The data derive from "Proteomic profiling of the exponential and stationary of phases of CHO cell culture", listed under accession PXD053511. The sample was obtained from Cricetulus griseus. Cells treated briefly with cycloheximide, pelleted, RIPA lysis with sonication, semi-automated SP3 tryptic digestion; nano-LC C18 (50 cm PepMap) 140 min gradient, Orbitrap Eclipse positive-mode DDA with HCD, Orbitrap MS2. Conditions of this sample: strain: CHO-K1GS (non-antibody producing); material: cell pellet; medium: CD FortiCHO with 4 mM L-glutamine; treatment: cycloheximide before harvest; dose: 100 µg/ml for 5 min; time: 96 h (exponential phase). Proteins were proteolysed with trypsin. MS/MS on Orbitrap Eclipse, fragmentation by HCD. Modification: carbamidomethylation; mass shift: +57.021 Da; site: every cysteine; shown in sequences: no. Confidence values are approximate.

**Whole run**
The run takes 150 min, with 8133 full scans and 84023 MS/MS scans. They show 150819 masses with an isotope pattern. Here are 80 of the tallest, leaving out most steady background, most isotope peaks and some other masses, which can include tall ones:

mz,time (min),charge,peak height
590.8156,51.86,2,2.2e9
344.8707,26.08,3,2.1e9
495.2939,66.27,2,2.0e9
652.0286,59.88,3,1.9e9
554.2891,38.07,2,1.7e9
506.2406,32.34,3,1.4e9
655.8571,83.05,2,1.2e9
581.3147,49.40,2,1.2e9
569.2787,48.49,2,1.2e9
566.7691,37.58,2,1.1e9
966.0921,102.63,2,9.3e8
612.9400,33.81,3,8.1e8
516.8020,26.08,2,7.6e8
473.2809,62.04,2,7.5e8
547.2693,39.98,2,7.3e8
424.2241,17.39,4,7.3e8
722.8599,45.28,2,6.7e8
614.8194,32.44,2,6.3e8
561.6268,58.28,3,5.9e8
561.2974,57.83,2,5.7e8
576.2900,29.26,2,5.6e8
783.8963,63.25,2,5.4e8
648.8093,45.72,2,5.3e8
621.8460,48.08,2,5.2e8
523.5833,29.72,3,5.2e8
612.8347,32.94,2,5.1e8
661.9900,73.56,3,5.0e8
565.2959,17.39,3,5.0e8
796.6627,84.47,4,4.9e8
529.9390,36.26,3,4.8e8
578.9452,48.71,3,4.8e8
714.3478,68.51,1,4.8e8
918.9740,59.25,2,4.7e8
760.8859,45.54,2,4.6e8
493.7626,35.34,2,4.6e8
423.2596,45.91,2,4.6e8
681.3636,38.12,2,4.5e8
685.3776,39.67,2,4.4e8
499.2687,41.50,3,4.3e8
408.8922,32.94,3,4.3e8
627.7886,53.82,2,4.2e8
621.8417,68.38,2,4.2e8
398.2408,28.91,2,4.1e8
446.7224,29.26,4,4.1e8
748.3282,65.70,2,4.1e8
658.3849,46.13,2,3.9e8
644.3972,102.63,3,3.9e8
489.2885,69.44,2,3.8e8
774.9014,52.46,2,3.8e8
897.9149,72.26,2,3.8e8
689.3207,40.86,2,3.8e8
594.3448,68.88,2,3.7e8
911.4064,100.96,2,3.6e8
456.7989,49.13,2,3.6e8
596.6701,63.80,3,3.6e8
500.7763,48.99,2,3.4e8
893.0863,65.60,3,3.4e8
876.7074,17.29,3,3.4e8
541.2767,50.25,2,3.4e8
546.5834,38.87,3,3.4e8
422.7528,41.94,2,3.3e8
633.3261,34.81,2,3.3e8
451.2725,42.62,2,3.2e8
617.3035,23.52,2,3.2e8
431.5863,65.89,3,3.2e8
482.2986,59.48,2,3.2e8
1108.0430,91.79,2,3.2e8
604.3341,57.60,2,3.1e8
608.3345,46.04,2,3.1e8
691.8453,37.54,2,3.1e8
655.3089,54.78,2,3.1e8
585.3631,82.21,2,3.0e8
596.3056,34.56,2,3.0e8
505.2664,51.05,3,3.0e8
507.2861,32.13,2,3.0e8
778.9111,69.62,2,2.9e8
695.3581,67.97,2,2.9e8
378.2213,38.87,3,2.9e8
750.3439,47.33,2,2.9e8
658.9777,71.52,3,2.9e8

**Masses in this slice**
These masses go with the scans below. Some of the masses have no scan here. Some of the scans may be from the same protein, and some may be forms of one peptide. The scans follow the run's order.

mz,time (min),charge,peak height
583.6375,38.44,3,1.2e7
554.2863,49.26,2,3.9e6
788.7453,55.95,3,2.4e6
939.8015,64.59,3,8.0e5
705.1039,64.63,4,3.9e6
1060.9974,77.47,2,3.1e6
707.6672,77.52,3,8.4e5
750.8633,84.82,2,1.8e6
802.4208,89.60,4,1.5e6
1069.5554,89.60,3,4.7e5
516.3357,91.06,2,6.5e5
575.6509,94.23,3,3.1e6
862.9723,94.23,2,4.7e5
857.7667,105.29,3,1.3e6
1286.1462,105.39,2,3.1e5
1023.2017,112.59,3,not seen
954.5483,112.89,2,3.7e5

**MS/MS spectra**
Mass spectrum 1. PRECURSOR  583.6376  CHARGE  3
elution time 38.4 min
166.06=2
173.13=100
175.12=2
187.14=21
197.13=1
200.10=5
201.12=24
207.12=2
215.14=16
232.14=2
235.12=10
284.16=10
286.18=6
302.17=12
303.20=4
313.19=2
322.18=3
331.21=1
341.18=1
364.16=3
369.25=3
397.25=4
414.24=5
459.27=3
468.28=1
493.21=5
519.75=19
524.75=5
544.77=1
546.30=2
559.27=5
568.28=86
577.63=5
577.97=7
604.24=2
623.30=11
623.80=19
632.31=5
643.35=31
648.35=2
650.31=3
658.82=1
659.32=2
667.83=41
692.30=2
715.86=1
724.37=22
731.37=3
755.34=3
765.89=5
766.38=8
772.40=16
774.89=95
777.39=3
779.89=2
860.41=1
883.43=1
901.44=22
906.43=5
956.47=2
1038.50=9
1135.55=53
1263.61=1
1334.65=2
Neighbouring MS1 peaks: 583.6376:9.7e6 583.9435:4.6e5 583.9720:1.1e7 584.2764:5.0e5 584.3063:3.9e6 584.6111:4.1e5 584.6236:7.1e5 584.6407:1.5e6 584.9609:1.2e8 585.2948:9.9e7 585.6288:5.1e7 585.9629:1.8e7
Peptide: SITLAQPHEEPSGAVGR, 99%
Protein: ATP-dependent RNA helicase DDX54 (Ddx54, A0A9J7FYM8)
Assignments: 173.13 (a2), 175.12 (y1), 187.14 (IT-CO internal), 197.13 (IT-H2O internal), 200.10 (AQ internal), 201.12 (b2), 207.12 (PH-CO internal), 215.14 (IT internal), 232.14 (y2), 235.12 (PH internal), 284.16 (b3-H2O), 286.18 (TLA internal), 302.17 (b3), 313.19 (LAQ internal), 322.18 (y7²⁺), 331.21 (y3), 364.16 (PHE internal), 397.25 (b4-H2O), 414.24 (TLAQ internal), 459.27 (y5), 468.28 (b5-H2O), 493.21 (PHEE internal), 519.75 (y10²⁺), 544.77 (b10-H2O²⁺), 546.30 (y6), 559.27 (y11-H2O²⁺), 568.28 (y11²⁺), 577.63 (prec-H2O³⁺), 577.97 (prec-H2O³⁺ iso1), 623.30 (y12-H2O²⁺), 623.80 (y12-NH3²⁺), 632.31 (y12²⁺), 643.35 (y7), 658.82 (y13-H2O²⁺), 659.32 (y13-NH3²⁺), 667.83 (y13²⁺), 715.86 (y14-NH3²⁺), 724.37 (y14²⁺), 765.89 (y15-H2O²⁺), 766.38 (y15-NH3²⁺), 772.40 (y8), 774.89 (y15²⁺), 883.43 (y9-H2O), 901.44 (y9), 1038.50 (y10), 1135.55 (y11), 1263.61 (y12), 1334.65 (y13)

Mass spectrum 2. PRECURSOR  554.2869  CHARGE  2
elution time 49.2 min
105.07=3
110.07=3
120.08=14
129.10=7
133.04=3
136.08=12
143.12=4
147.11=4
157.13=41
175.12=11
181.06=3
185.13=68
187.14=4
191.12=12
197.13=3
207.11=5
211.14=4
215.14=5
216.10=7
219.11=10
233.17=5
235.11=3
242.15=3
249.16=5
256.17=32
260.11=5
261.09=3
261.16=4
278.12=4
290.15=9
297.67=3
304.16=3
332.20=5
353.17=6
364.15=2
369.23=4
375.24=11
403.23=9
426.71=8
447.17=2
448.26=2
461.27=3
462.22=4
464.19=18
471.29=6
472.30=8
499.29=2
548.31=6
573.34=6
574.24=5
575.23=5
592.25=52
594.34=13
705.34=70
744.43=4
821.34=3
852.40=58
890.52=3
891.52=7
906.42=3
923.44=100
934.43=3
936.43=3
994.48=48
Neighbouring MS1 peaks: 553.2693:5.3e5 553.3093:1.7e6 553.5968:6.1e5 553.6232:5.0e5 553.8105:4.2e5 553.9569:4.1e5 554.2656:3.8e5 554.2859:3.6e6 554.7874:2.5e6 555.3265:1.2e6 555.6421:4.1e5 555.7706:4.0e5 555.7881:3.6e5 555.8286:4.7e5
Peptide: IAAFLQCER, 99%
Protein: Glutathione S-transferase (Gstm3, G3ILF1)
Assignments: 120.08 (imm(F)), 133.04 (imm(C(cam))), 157.13 (a2), 175.12 (y1), 185.13 (b2), 191.12 (AF-CO internal), 219.11 (AF internal), 233.17 (FL-CO internal), 242.15 (LQ internal), 256.17 (b3), 261.16 (FL internal), 290.15 (AAF internal), 304.16 (y2), 332.20 (AFL internal), 353.17 (y5²⁺), 375.24 (a4), 403.23 (b4), 426.71 (y6²⁺), 447.17 (y3-NH3), 462.22 (y7²⁺), 464.19 (y3), 574.24 (y4-H2O), 575.23 (y4-NH3), 592.25 (y4), 705.34 (y5), 852.40 (y6), 906.42 (y7-NH3), 923.44 (y7), 994.48 (y8)

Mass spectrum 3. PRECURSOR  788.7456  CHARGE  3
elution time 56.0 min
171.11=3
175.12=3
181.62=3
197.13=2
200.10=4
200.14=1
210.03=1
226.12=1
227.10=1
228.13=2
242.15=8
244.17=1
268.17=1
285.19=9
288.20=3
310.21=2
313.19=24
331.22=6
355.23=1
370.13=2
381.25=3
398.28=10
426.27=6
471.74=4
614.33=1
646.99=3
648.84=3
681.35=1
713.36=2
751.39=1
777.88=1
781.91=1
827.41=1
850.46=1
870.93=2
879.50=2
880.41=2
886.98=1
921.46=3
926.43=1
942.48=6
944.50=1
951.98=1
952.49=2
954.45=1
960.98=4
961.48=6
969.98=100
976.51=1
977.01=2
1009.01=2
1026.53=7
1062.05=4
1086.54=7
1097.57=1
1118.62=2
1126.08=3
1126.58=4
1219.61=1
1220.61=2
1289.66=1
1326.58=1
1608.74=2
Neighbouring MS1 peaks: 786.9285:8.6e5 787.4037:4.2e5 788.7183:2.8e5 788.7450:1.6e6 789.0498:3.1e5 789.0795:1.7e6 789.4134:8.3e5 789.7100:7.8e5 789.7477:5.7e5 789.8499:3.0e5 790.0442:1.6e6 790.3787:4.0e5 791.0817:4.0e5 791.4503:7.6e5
Peptide: LGAAIPTSVEEGPESQGPVVDRR, 99%
Protein: DNA-directed RNA polymerase subunit (Polr1h, G3HVU7)
Assignments: 171.11 (b2), 175.12 (y1), 197.13 (PV internal), 200.10 (GAA internal), 227.10 (PE internal), 242.15 (b3), 285.19 (a4), 313.19 (b4), 331.22 (y2), 398.28 (a5), 426.27 (b5), 648.84 (y12²⁺), 713.36 (y13²⁺), 777.88 (y14²⁺), 827.41 (y15²⁺), 870.93 (y16²⁺), 921.46 (y17²⁺), 960.98 (y18-H2O²⁺), 961.48 (y18-NH3²⁺), 969.98 (y18²⁺), 1026.53 (y19²⁺), 1062.05 (y20²⁺), 1086.54 (b22-H2O²⁺), 1097.57 (y21²⁺), 1126.08 (y22²⁺), 1126.58 (y22²⁺ iso1)

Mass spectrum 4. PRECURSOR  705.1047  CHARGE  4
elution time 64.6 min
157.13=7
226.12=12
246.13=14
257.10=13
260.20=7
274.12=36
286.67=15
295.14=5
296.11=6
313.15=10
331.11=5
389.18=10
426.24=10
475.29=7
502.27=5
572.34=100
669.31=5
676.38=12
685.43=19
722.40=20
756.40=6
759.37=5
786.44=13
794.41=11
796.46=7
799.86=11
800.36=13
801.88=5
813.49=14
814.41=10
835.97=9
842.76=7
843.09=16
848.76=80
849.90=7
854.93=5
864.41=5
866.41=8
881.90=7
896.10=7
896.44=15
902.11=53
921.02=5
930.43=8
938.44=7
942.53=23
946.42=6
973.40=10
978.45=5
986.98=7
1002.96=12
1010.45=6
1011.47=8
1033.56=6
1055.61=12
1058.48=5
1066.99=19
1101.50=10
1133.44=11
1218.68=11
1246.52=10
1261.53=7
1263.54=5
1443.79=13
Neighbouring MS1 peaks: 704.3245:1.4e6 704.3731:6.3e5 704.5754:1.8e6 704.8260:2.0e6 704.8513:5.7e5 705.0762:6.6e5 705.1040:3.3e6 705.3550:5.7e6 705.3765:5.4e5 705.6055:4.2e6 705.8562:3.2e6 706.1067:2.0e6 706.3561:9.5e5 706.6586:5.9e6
Peptide: LCYNSDHENLKPQYLEQLPSQLK, 99%
Protein: Glutathione S-transferase (Gstm3, G3ILF1)
Assignments: 226.12 (PQ internal), 246.13 (a2), 260.20 (y2), 274.12 (b2), 286.67 (y5²⁺), 295.14 (PSQ-H2O internal), 313.15 (PSQ internal), 389.18 (PQY internal), 426.24 (QLPS internal), 475.29 (y4), 502.27 (PQYL internal), 572.34 (y5), 685.43 (y6), 722.40 (y12²⁺), 756.40 (y19³⁺), 759.37 (PQYLEQ internal), 786.44 (y13²⁺), 794.41 (y20³⁺), 796.46 (y7-NH3), 800.36 (b13²⁺), 813.49 (y7), 848.76 (y21³⁺), 881.90 (b14²⁺), 902.11 (y22³⁺), 938.44 (b15²⁺), 942.53 (y8), 1002.96 (b16²⁺), 1055.61 (y9), 1058.48 (b17-NH3²⁺), 1066.99 (b17²⁺), 1133.44 (b9), 1218.68 (y10), 1246.52 (b10), 1443.79 (y12)

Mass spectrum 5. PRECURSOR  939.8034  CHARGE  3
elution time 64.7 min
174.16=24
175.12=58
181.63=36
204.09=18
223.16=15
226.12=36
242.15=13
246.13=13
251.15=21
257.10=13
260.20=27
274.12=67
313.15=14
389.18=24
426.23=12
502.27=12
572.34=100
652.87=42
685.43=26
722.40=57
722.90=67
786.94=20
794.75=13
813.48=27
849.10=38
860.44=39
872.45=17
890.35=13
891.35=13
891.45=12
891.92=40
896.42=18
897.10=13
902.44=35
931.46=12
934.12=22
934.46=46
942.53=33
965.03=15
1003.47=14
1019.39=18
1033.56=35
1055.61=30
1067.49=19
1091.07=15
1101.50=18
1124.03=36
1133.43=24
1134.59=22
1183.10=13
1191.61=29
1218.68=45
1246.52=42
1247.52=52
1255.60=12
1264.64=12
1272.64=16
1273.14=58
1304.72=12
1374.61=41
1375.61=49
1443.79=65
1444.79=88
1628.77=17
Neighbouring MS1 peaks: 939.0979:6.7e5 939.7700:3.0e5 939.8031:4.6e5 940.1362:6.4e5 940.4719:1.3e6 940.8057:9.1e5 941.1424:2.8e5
Same neutral mass as scan 4, at another charge and at about the same time. Shared peaks include scan 4's y5, y6, y7, y8, y9, y10, y12 and y12²⁺.
Peptide: LCYNSDHENLKPQYLEQLPSQLK, 99%
Protein: Glutathione S-transferase (Gstm3, G3ILF1)
Assignments: 246.13 (a2), 260.20 (y2), 274.12 (b2), 313.15 (PSQ internal), 389.18 (PQY internal), 426.23 (QLPS internal), 502.27 (PQYL internal), 572.34 (y5), 685.43 (y6), 722.40 (y12²⁺), 722.90 (y12²⁺ iso1), 813.48 (y7), 890.35 (b7), 891.35 (b7 iso1), 942.53 (y8), 1019.39 (b8), 1055.61 (y9), 1133.43 (b9), 1218.68 (y10), 1246.52 (b10), 1247.52 (b10 iso1), 1272.64 (y21²⁺), 1374.61 (b11), 1375.61 (b11 iso1), 1443.79 (y12), 1444.79 (y12 iso1)

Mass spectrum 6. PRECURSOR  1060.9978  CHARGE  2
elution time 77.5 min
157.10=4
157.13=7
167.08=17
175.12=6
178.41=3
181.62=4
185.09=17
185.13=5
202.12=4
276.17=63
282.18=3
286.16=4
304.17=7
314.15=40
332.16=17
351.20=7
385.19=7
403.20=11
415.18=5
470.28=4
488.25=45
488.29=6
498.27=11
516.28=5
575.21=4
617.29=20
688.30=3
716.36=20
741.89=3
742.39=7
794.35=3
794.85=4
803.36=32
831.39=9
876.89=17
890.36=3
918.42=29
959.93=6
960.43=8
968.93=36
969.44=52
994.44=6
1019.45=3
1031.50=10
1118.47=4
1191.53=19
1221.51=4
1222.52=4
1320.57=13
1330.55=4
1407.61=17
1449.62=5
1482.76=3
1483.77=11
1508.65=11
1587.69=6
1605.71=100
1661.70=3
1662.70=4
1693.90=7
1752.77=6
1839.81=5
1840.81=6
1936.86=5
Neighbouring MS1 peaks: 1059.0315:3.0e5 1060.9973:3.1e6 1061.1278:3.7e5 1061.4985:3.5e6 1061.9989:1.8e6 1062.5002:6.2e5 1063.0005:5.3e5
Peptide: ALPSFPTSECISDVEPDTR, 99%
Protein: ATP-dependent RNA helicase DDX54 (Ddx54, A0A9J7FYM8)
Assignments: 157.10 (PS-CO internal), 157.13 (a2), 167.08 (PS-H2O internal), 175.12 (y1), 185.09 (PS internal), 185.13 (b2), 276.17 (y2), 282.18 (b3), 314.15 (PSF-H2O internal), 332.16 (PSF internal), 351.20 (b4-H2O), 415.18 (PTSE internal), 488.25 (y4), 488.29 (a5), 498.27 (b5-H2O), 516.28 (b5), 575.21 (PTSEC internal), 617.29 (y5), 688.30 (PTSECI internal), 716.36 (y6), 794.35 (y14-H2O²⁺), 794.85 (y14-H2O²⁺ iso1), 803.36 (y14²⁺), 831.39 (y7), 876.89 (y15²⁺), 918.42 (y8), 959.93 (y17-H2O²⁺), 960.43 (y17-H2O²⁺ iso1), 968.93 (y17²⁺), 969.44 (y17²⁺ iso1), 1031.50 (y9), 1191.53 (y10), 1320.57 (y11), 1407.61 (y12), 1508.65 (y13), 1587.69 (y14-H2O), 1605.71 (y14), 1752.77 (y15), 1839.81 (y16), 1840.81 (y16 iso1), 1936.86 (y17)

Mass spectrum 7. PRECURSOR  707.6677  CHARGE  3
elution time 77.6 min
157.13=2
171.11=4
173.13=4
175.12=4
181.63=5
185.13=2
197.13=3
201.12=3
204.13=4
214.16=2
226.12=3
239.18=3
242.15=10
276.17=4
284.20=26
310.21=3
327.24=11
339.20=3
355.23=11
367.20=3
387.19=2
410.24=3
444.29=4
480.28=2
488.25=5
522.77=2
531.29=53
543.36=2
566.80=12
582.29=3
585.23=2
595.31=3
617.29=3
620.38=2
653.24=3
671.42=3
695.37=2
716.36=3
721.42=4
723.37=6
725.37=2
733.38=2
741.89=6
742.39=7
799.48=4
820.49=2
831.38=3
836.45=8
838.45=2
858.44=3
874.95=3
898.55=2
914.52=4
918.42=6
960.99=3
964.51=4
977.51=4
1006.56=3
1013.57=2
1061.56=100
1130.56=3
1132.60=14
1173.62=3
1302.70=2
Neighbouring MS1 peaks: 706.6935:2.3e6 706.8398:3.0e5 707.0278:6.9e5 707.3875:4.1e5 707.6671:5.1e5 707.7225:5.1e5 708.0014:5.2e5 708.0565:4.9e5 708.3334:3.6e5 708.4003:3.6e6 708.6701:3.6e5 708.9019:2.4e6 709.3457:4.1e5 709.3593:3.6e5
The same neutral mass as scan 6, in a different charge state and at about the same time. Recurring here: scan 6's b2, y1, y2, y4, y5, y6, y7 and y8.
Peptide: ALPSFPTSECISDVEPDTR, 90%
Protein: ATP-dependent RNA helicase DDX54 (Ddx54, A0A9J7FYM8)
Assignments: 157.13 (a2), 175.12 (y1), 185.13 (b2), 276.17 (y2), 488.25 (y4), 617.29 (y5), 716.36 (y6), 831.38 (y7), 918.42 (y8)
Probable co-eluting peptide: LGLAPQIQDLYGK [z=2] - 171.11 (b2), 204.13 (y2), 284.20 (b3), 355.23 (b4), 367.20 (y3), 480.28 (y4), 595.31 (y5), 723.37 (y6), 836.45 (y7), 964.51 (y8), 1061.56 (y9), 1132.60 (y10), 1302.70 (y12)

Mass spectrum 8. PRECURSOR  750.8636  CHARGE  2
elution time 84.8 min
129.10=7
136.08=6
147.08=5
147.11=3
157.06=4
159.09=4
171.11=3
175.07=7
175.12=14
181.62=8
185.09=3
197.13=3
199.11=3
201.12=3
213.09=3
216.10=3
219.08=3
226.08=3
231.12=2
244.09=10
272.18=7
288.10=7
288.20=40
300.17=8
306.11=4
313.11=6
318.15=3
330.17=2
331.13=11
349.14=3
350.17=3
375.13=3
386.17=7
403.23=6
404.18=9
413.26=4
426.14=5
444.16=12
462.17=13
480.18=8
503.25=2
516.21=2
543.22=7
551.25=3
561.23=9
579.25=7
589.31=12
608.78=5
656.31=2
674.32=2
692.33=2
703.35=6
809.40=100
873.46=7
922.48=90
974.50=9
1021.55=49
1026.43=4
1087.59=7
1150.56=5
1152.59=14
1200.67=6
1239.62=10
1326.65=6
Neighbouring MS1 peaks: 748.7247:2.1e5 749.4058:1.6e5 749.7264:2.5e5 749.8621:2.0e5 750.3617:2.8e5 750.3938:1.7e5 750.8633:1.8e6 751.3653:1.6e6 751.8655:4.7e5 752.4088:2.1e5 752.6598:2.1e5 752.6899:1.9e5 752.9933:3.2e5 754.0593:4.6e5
Peptide: SSSSMVLGYWDIR, 99%
Protein: Glutathione S-transferase (Gstm3, G3ILF1)
Assignments: 136.08 (imm(Y)), 147.08 (a2), 157.06 (b2-H2O), 159.09 (imm(W)), 171.11 (LG internal), 175.07 (b2), 175.12 (y1), 219.08 (SM internal), 231.12 (MV internal), 244.09 (b3-H2O), 288.10 (SSM-H2O internal), 288.20 (y2), 306.11 (SSM internal), 318.15 (SMV internal), 331.13 (b4-H2O), 349.14 (b4), 403.23 (y3), 462.17 (b5-H2O), 480.18 (b5), 551.25 (a6), 561.23 (b6-H2O), 579.25 (b6), 589.31 (y4), 674.32 (b7-H2O), 692.33 (b7), 809.40 (y6), 922.48 (y7), 1021.55 (y8), 1152.59 (y9), 1239.62 (y10), 1326.65 (y11)

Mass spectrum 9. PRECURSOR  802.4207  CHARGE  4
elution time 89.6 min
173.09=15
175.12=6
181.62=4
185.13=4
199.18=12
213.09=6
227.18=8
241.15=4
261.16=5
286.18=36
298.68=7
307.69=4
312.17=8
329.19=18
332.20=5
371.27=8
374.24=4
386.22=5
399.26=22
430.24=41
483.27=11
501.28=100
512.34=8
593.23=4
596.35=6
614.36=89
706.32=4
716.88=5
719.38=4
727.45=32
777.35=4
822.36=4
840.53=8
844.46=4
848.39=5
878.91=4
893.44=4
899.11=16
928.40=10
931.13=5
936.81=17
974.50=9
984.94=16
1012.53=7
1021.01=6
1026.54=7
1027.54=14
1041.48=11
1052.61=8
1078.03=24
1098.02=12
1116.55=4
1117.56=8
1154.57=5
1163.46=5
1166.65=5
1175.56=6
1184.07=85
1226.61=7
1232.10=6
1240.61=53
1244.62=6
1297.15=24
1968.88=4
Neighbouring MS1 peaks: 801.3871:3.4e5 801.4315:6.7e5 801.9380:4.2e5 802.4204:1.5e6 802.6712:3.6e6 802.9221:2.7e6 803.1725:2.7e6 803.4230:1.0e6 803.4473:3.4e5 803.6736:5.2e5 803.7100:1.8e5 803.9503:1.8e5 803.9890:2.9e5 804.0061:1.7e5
Peptide: TALILGGDKMEDQFAALHENPDIIIATPGR, 99%
Protein: ATP-dependent RNA helicase DDX54 (Ddx54, A0A9J7FYM8)
Assignments: 173.09 (b2), 175.12 (y1), 185.13 (AL internal), 199.18 (LI-CO internal), 213.09 (PD internal), 227.18 (LI internal), 286.18 (b3), 298.68 (y6-H2O²⁺), 307.69 (y6²⁺), 312.17 (y3-NH3), 329.19 (y3), 371.27 (a4), 399.26 (b4), 430.24 (y4), 483.27 (y5-H2O), 501.28 (y5), 512.34 (b5), 596.35 (y6-H2O), 614.36 (y6), 716.88 (y13²⁺), 727.45 (y7), 840.53 (y8), 844.46 (y16²⁺), 899.11 (y25³⁺), 936.81 (y26³⁺), 974.50 (y27³⁺), 1021.01 (b19²⁺), 1052.61 (y10), 1078.03 (b20²⁺), 1117.56 (b21-H2O²⁺), 1166.65 (y11), 1175.56 (b22-NH3²⁺), 1184.07 (b22²⁺), 1226.61 (b12-H2O), 1232.10 (b23-NH3²⁺), 1240.61 (b23²⁺), 1244.62 (b12), 1297.15 (b24²⁺)

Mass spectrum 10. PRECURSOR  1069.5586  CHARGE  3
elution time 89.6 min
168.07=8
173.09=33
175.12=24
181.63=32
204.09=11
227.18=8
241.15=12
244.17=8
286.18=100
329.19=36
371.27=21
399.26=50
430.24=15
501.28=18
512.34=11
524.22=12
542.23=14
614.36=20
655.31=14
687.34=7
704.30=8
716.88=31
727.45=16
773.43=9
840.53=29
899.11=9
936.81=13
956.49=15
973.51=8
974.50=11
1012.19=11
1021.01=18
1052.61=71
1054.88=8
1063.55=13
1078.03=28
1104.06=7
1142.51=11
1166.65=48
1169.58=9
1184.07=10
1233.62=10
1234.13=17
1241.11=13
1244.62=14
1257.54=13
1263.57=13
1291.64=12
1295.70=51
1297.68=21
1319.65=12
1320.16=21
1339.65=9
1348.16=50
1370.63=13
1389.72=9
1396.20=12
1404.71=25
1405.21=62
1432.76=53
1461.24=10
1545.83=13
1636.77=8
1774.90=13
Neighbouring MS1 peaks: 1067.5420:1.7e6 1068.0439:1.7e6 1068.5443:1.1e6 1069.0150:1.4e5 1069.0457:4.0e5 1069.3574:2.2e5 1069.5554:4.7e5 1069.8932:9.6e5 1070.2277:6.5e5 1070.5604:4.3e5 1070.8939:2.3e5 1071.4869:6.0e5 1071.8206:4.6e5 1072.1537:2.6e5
The same neutral mass as scan 9, in a different charge state and at about the same time. The peaks in common include that scan's y5, y6, y7, y8, y10, y11, y13²⁺ and y27³⁺.
Peptide: TALILGGDKMEDQFAALHENPDIIIATPGR, 99%
Protein: ATP-dependent RNA helicase DDX54 (Ddx54, A0A9J7FYM8)
Assignments: 173.09 (b2), 175.12 (y1), 227.18 (LI internal), 286.18 (b3), 329.19 (y3), 371.27 (a4), 399.26 (b4), 430.24 (y4), 501.28 (y5), 512.34 (b5), 614.36 (y6), 716.88 (y13²⁺), 727.45 (y7), 773.43 (y14²⁺), 840.53 (y8), 956.49 (b18²⁺), 973.51 (y18-NH3²⁺), 974.50 (y27³⁺), 1012.19 (y28³⁺), 1021.01 (b19²⁺), 1052.61 (y10), 1063.55 (prec-H2O³⁺), 1078.03 (b20²⁺), 1104.06 (y20²⁺), 1166.65 (y11), 1169.58 (y21²⁺), 1184.07 (b22²⁺), 1233.62 (y22²⁺), 1234.13 (y22²⁺ iso1), 1244.62 (b12), 1295.70 (y12), 1319.65 (y24²⁺), 1320.16 (y24²⁺ iso1), 1339.65 (y25-NH3²⁺), 1348.16 (y25²⁺), 1396.20 (y26-NH3²⁺), 1404.71 (y26²⁺), 1405.21 (y26²⁺ iso1), 1432.76 (y13), 1461.24 (y27²⁺), 1545.83 (y14), 1774.90 (b17)

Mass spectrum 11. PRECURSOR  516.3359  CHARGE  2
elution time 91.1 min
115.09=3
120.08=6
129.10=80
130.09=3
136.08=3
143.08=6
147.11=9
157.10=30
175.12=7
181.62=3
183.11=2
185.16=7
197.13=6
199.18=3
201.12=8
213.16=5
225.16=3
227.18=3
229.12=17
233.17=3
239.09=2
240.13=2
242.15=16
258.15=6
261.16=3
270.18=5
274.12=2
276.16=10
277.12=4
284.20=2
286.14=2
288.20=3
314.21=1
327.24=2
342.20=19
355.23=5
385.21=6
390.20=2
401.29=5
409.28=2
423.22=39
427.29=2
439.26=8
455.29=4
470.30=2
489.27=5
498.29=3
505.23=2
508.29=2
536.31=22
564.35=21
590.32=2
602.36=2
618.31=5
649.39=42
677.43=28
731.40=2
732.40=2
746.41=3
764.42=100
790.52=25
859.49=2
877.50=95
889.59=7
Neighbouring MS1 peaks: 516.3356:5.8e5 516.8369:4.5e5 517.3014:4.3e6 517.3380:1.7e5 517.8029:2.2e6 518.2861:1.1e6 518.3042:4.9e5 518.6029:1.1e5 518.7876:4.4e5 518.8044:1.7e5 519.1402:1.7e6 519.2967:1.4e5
Peptide: AAVLLYLLR, 99%
Protein: ATP-dependent RNA helicase DDX54 (Ddx54, A0A9J7FYM8)
Assignments: 115.09 (a2), 136.08 (imm(Y)), 143.08 (b2), 175.12 (y1), 242.15 (b3), 288.20 (y2), 327.24 (a4), 355.23 (b4), 401.29 (y3), 564.35 (y4), 677.43 (y5), 790.52 (y6), 889.59 (y7)
Probable co-eluting peptide: GVIDLIFEK [z=2] - 147.11 (y1), 157.10 (b2), 270.18 (b3), 276.16 (y2), 385.21 (b4), 423.22 (y3), 498.29 (b5), 536.31 (y4), 649.39 (y5), 764.42 (y6), 877.50 (y7)

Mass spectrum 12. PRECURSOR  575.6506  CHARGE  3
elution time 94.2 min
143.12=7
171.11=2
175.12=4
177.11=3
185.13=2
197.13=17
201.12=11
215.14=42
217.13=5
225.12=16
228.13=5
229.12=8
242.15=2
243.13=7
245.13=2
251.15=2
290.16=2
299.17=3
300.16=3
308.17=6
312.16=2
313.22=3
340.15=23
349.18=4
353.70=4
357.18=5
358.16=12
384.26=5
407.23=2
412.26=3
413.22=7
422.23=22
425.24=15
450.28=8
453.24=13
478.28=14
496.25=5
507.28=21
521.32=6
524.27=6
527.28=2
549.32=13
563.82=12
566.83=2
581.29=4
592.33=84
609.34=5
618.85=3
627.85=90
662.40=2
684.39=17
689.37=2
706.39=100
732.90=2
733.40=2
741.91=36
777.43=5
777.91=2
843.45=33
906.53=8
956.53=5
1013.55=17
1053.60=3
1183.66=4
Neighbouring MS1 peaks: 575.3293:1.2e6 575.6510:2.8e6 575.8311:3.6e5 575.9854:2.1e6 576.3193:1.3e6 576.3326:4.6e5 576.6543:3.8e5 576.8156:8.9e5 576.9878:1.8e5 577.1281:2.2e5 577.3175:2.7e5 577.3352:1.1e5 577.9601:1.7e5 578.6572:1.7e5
Peptide: ELDLAGLGLHPLFSSR, 99%
Protein: ATP-dependent RNA helicase DDX54 (Ddx54, A0A9J7FYM8)
Assignments: 143.12 (GL-CO internal), 171.11 (GL internal), 175.12 (y1), 185.13 (LA internal), 201.12 (LD-CO internal), 215.14 (a2), 225.12 (b2-H2O), 228.13 (GLG internal), 229.12 (LD internal), 242.15 (LAG internal), 243.13 (b2), 251.15 (LH internal), 299.17 (AGLG internal), 300.16 (DLA internal), 308.17 (GLH internal), 340.15 (b3-H2O), 349.18 (y3), 353.70 (y6²⁺), 357.18 (DLAG internal), 358.16 (b3), 413.22 (y7-H2O²⁺), 422.23 (y7²⁺), 453.24 (b4-H2O), 496.25 (y4), 507.28 (y9²⁺), 524.27 (b5-H2O), 563.82 (y10²⁺), 581.29 (b6-H2O), 592.33 (y11²⁺), 609.34 (y5), 618.85 (y12-H2O²⁺), 627.85 (y12²⁺), 684.39 (y13²⁺), 689.37 (y6-NH3), 706.39 (y6), 732.90 (y14-H2O²⁺), 733.40 (y14-NH3²⁺), 741.91 (y14²⁺), 843.45 (y7), 956.53 (y8), 1013.55 (y9), 1183.66 (y11)

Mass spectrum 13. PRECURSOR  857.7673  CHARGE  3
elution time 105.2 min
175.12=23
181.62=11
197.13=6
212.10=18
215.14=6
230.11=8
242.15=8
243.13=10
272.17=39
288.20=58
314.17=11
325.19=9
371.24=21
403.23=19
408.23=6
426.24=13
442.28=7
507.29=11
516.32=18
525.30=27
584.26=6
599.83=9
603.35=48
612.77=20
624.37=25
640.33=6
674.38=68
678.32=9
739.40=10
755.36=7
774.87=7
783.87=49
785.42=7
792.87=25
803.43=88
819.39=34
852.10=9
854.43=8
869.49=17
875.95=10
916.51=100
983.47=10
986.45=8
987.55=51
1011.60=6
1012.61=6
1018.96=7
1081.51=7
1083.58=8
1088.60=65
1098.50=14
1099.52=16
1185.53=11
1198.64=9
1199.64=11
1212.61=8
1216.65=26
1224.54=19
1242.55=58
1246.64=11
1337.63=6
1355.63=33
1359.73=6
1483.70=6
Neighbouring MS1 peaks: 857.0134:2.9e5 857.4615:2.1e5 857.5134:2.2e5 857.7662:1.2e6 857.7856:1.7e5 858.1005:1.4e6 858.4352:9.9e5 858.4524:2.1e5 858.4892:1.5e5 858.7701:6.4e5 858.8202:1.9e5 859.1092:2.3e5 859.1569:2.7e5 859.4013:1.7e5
Peptide: VPQTVVDDEDSGLQTALEASLDLR, 95%
Protein: ATP-dependent RNA helicase DDX54 (Ddx54, A0A9J7FYM8)
Assignments: 175.12 (y1), 197.13 (b2), 212.10 (QT-H2O internal), 215.14 (LE-CO internal), 230.11 (QT internal), 242.15 (LQ internal), 243.13 (LE internal), 288.20 (y2), 314.17 (VVD internal), 325.19 (b3), 403.23 (y3), 408.23 (b4-H2O), 426.24 (b4), 507.29 (b5-H2O), 516.32 (y4), 525.30 (b5), 599.83 (y11-H2O²⁺), 603.35 (y5), 624.37 (b6), 640.33 (PQTVVD internal), 674.38 (y6), 739.40 (b7), 785.42 (y7-H2O), 803.43 (y7), 852.10 (prec-NH3³⁺), 854.43 (b8), 916.51 (y8), 983.47 (b9), 987.55 (y9), 1088.60 (y10), 1098.50 (b10), 1185.53 (b11), 1198.64 (y11-H2O), 1199.64 (y11-NH3), 1216.65 (y11), 1224.54 (b12-H2O), 1242.55 (b12), 1337.63 (b13-H2O), 1355.63 (b13), 1483.70 (b14)

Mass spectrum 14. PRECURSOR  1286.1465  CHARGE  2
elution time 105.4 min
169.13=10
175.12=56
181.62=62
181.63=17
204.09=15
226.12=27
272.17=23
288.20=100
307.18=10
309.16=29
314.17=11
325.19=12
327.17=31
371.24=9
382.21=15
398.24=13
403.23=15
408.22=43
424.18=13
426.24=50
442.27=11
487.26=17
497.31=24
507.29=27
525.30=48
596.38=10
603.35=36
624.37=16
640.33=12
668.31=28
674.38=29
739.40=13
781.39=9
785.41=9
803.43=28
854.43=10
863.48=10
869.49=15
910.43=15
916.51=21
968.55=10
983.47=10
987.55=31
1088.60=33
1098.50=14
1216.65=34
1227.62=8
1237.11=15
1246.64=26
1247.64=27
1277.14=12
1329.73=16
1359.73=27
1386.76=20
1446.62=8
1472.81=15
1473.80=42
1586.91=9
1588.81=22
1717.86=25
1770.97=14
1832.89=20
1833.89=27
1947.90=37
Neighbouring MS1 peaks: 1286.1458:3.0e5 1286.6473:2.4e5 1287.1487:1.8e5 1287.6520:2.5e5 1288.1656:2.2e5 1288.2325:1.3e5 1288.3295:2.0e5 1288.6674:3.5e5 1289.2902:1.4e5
The same neutral mass as scan 13, in a different charge state and at about the same time. Recurring here: that scan's y3, y5, y6, y7, y8, y9, y10 and y11.
Peptide: VPQTVVDDEDSGLQTALEASLDLR, 99%
Protein: ATP-dependent RNA helicase DDX54 (Ddx54, A0A9J7FYM8)
Assignments: 169.13 (a2), 175.12 (y1), 226.12 (PQ internal), 288.20 (y2), 307.18 (b3-H2O), 309.16 (PQT-H2O internal), 314.17 (VVD internal), 325.19 (b3), 327.17 (PQT internal), 398.24 (a4), 403.23 (y3), 408.22 (b4-H2O), 426.24 (b4), 497.31 (a5), 507.29 (b5-H2O), 525.30 (b5), 596.38 (a6), 603.35 (y5), 624.37 (b6), 640.33 (PQTVVD internal), 674.38 (y6), 739.40 (b7), 803.43 (y7), 854.43 (b8), 916.51 (y8), 983.47 (b9), 987.55 (y9), 1088.60 (y10), 1098.50 (b10), 1216.65 (y11), 1227.62 (y23-H2O²⁺), 1277.14 (prec-H2O²⁺), 1329.73 (y12), 1386.76 (y13), 1473.80 (y14), 1588.81 (y15), 1717.86 (y16), 1832.89 (y17), 1833.89 (y17 iso1), 1947.90 (y18)

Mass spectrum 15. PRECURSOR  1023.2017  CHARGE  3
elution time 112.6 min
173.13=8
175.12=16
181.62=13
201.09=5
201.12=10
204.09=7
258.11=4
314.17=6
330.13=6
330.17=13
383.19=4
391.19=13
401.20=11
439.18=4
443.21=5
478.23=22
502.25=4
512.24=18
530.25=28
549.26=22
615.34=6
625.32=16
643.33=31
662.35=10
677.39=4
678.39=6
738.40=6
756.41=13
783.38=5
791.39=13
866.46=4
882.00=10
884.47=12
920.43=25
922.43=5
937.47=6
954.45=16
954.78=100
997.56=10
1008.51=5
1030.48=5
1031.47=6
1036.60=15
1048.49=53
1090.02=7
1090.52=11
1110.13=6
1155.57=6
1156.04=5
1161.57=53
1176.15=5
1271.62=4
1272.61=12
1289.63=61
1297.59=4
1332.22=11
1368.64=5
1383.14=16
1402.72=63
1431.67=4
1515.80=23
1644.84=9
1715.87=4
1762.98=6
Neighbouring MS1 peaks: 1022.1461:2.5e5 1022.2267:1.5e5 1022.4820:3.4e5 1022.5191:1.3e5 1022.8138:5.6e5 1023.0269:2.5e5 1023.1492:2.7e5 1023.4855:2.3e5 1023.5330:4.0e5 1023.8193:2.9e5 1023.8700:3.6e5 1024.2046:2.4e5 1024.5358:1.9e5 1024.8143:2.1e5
Peptide: SSTEPSEMFPVLPGSHLLLNNPALEFIK, 60%; alternatively other, 40%
Protein: DNA polymerase epsilon catalytic subunit (A0A8C2LTS9), if the peptide is right
Assignments: 258.11 (b3-H2O), 882.00 (y16²⁺), 1036.60 (y19²⁺), 1110.13 (y20²⁺), 1332.22 (y24²⁺), 1762.98 (y16)
Probable co-eluting peptide: SLEAEILQLQEELASSER [z=2] - 175.12 (y1), 201.12 (b2), 330.17 (b3), 391.19 (y3), 401.20 (b4), 478.23 (y4), 530.25 (b5), 549.26 (y5), 643.33 (b6), 662.35 (y6), 756.41 (b7), 791.39 (y7), 884.47 (b8), 920.43 (y8), 997.56 (b9), 1048.49 (y9), 1161.57 (y10), 1289.63 (y11), 1402.72 (y12), 1515.80 (y13), 1644.84 (y14), 1715.87 (y15)

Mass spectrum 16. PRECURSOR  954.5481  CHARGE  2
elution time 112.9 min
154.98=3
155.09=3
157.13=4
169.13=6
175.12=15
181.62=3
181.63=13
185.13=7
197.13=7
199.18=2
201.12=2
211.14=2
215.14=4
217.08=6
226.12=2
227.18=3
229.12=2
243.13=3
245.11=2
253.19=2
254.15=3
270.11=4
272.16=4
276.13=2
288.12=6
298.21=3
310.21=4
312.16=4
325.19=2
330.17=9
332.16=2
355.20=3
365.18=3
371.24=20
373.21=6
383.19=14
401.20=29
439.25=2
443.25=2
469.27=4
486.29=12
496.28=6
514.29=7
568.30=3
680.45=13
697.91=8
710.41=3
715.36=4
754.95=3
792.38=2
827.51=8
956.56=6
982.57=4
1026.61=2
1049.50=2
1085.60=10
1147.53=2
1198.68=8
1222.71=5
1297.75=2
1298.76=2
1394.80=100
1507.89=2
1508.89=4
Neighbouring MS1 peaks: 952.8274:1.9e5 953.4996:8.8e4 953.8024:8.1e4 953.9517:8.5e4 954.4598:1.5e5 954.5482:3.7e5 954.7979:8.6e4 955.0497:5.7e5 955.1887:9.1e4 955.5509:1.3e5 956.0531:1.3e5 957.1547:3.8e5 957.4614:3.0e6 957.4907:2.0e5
Peptide: LASEIPVLEEFPLVPVR, 99%
Protein: DNA polymerase epsilon catalytic subunit (A0A8C2LTS9)
Assignments: 157.13 (a2), 169.13 (PV-CO internal), 175.12 (y1), 185.13 (b2), 197.13 (PV internal), 211.14 (IP internal), 215.14 (EI-CO internal), 217.08 (SE internal), 243.13 (EI internal), 254.15 (b3-H2O), 270.11 (ASE-H2O internal), 272.16 (b3), 288.12 (ASE internal), 310.21 (IPV internal), 312.16 (SEI-H2O internal), 330.17 (SEI internal), 371.24 (y3), 373.21 (a4), 383.19 (b4-H2O), 401.20 (b4), 439.25 (EIPV internal), 486.29 (a5), 496.28 (b5-H2O), 514.29 (b5), 568.30 (PVLEE internal), 680.45 (y6), 697.91 (y12²⁺), 710.41 (b7), 715.36 (PVLEEF internal), 827.51 (y7), 956.56 (y8), 1085.60 (y9), 1198.68 (y10), 1297.75 (y11), 1298.76 (y11 iso1), 1394.80 (y12), 1507.89 (y13), 1508.89 (y13 iso1)

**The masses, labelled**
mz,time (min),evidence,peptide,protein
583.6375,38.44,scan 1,SITLAQPHEEPSGAVGR,Ddx54
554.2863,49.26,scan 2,IAAFLQCER,Gstm3
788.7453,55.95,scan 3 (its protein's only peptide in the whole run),LGAAIPTSVEEGPESQGPVVDRR,Polr1h (rests on one peptide)
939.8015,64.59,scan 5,LCYNSDHENLKPQYLEQLPSQLK,Gstm3
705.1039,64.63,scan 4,LCYNSDHENLKPQYLEQLPSQLK,Gstm3
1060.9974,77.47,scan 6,ALPSFPTSECISDVEPDTR,Ddx54
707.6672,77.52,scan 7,ALPSFPTSECISDVEPDTR,Ddx54
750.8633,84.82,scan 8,SSSSMVLGYWDIR,Gstm3
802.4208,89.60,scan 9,TALILGGDKMEDQFAALHENPDIIIATPGR,Ddx54
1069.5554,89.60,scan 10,TALILGGDKMEDQFAALHENPDIIIATPGR,Ddx54
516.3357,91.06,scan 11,AAVLLYLLR,Ddx54
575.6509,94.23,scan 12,ELDLAGLGLHPLFSSR,Ddx54
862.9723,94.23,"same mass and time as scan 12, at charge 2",ELDLAGLGLHPLFSSR,Ddx54
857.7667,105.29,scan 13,VPQTVVDDEDSGLQTALEASLDLR,Ddx54
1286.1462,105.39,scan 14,VPQTVVDDEDSGLQTALEASLDLR,Ddx54
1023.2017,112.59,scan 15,SSTEPSEMFPVLPGSHLLLNNPALEFIK (uncertain),"DNA polymerase epsilon catalytic subunit (A0A8C2LTS9), if the peptide is right"
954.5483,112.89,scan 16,LASEIPVLEEFPLVPVR,DNA polymerase epsilon catalytic subunit (A0A8C2LTS9)

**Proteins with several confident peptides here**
- Scans 1, 6, 7, 9, 10, 11, 12, 13 and 14: 6 peptides of ATP-dependent RNA helicase DDX54 (Ddx54, A0A9J7FYM8). These scans cover residues 63-81, 196-225, 323-331, 459-475, 482-505 and 535-550 of its 877 residues.
- Scans 2, 4, 5 and 8: 3 peptides of Glutathione S-transferase (Gstm3, G3ILF1). These scans cover residues 5-17, 120-142 and 200-208 of its 227 residues.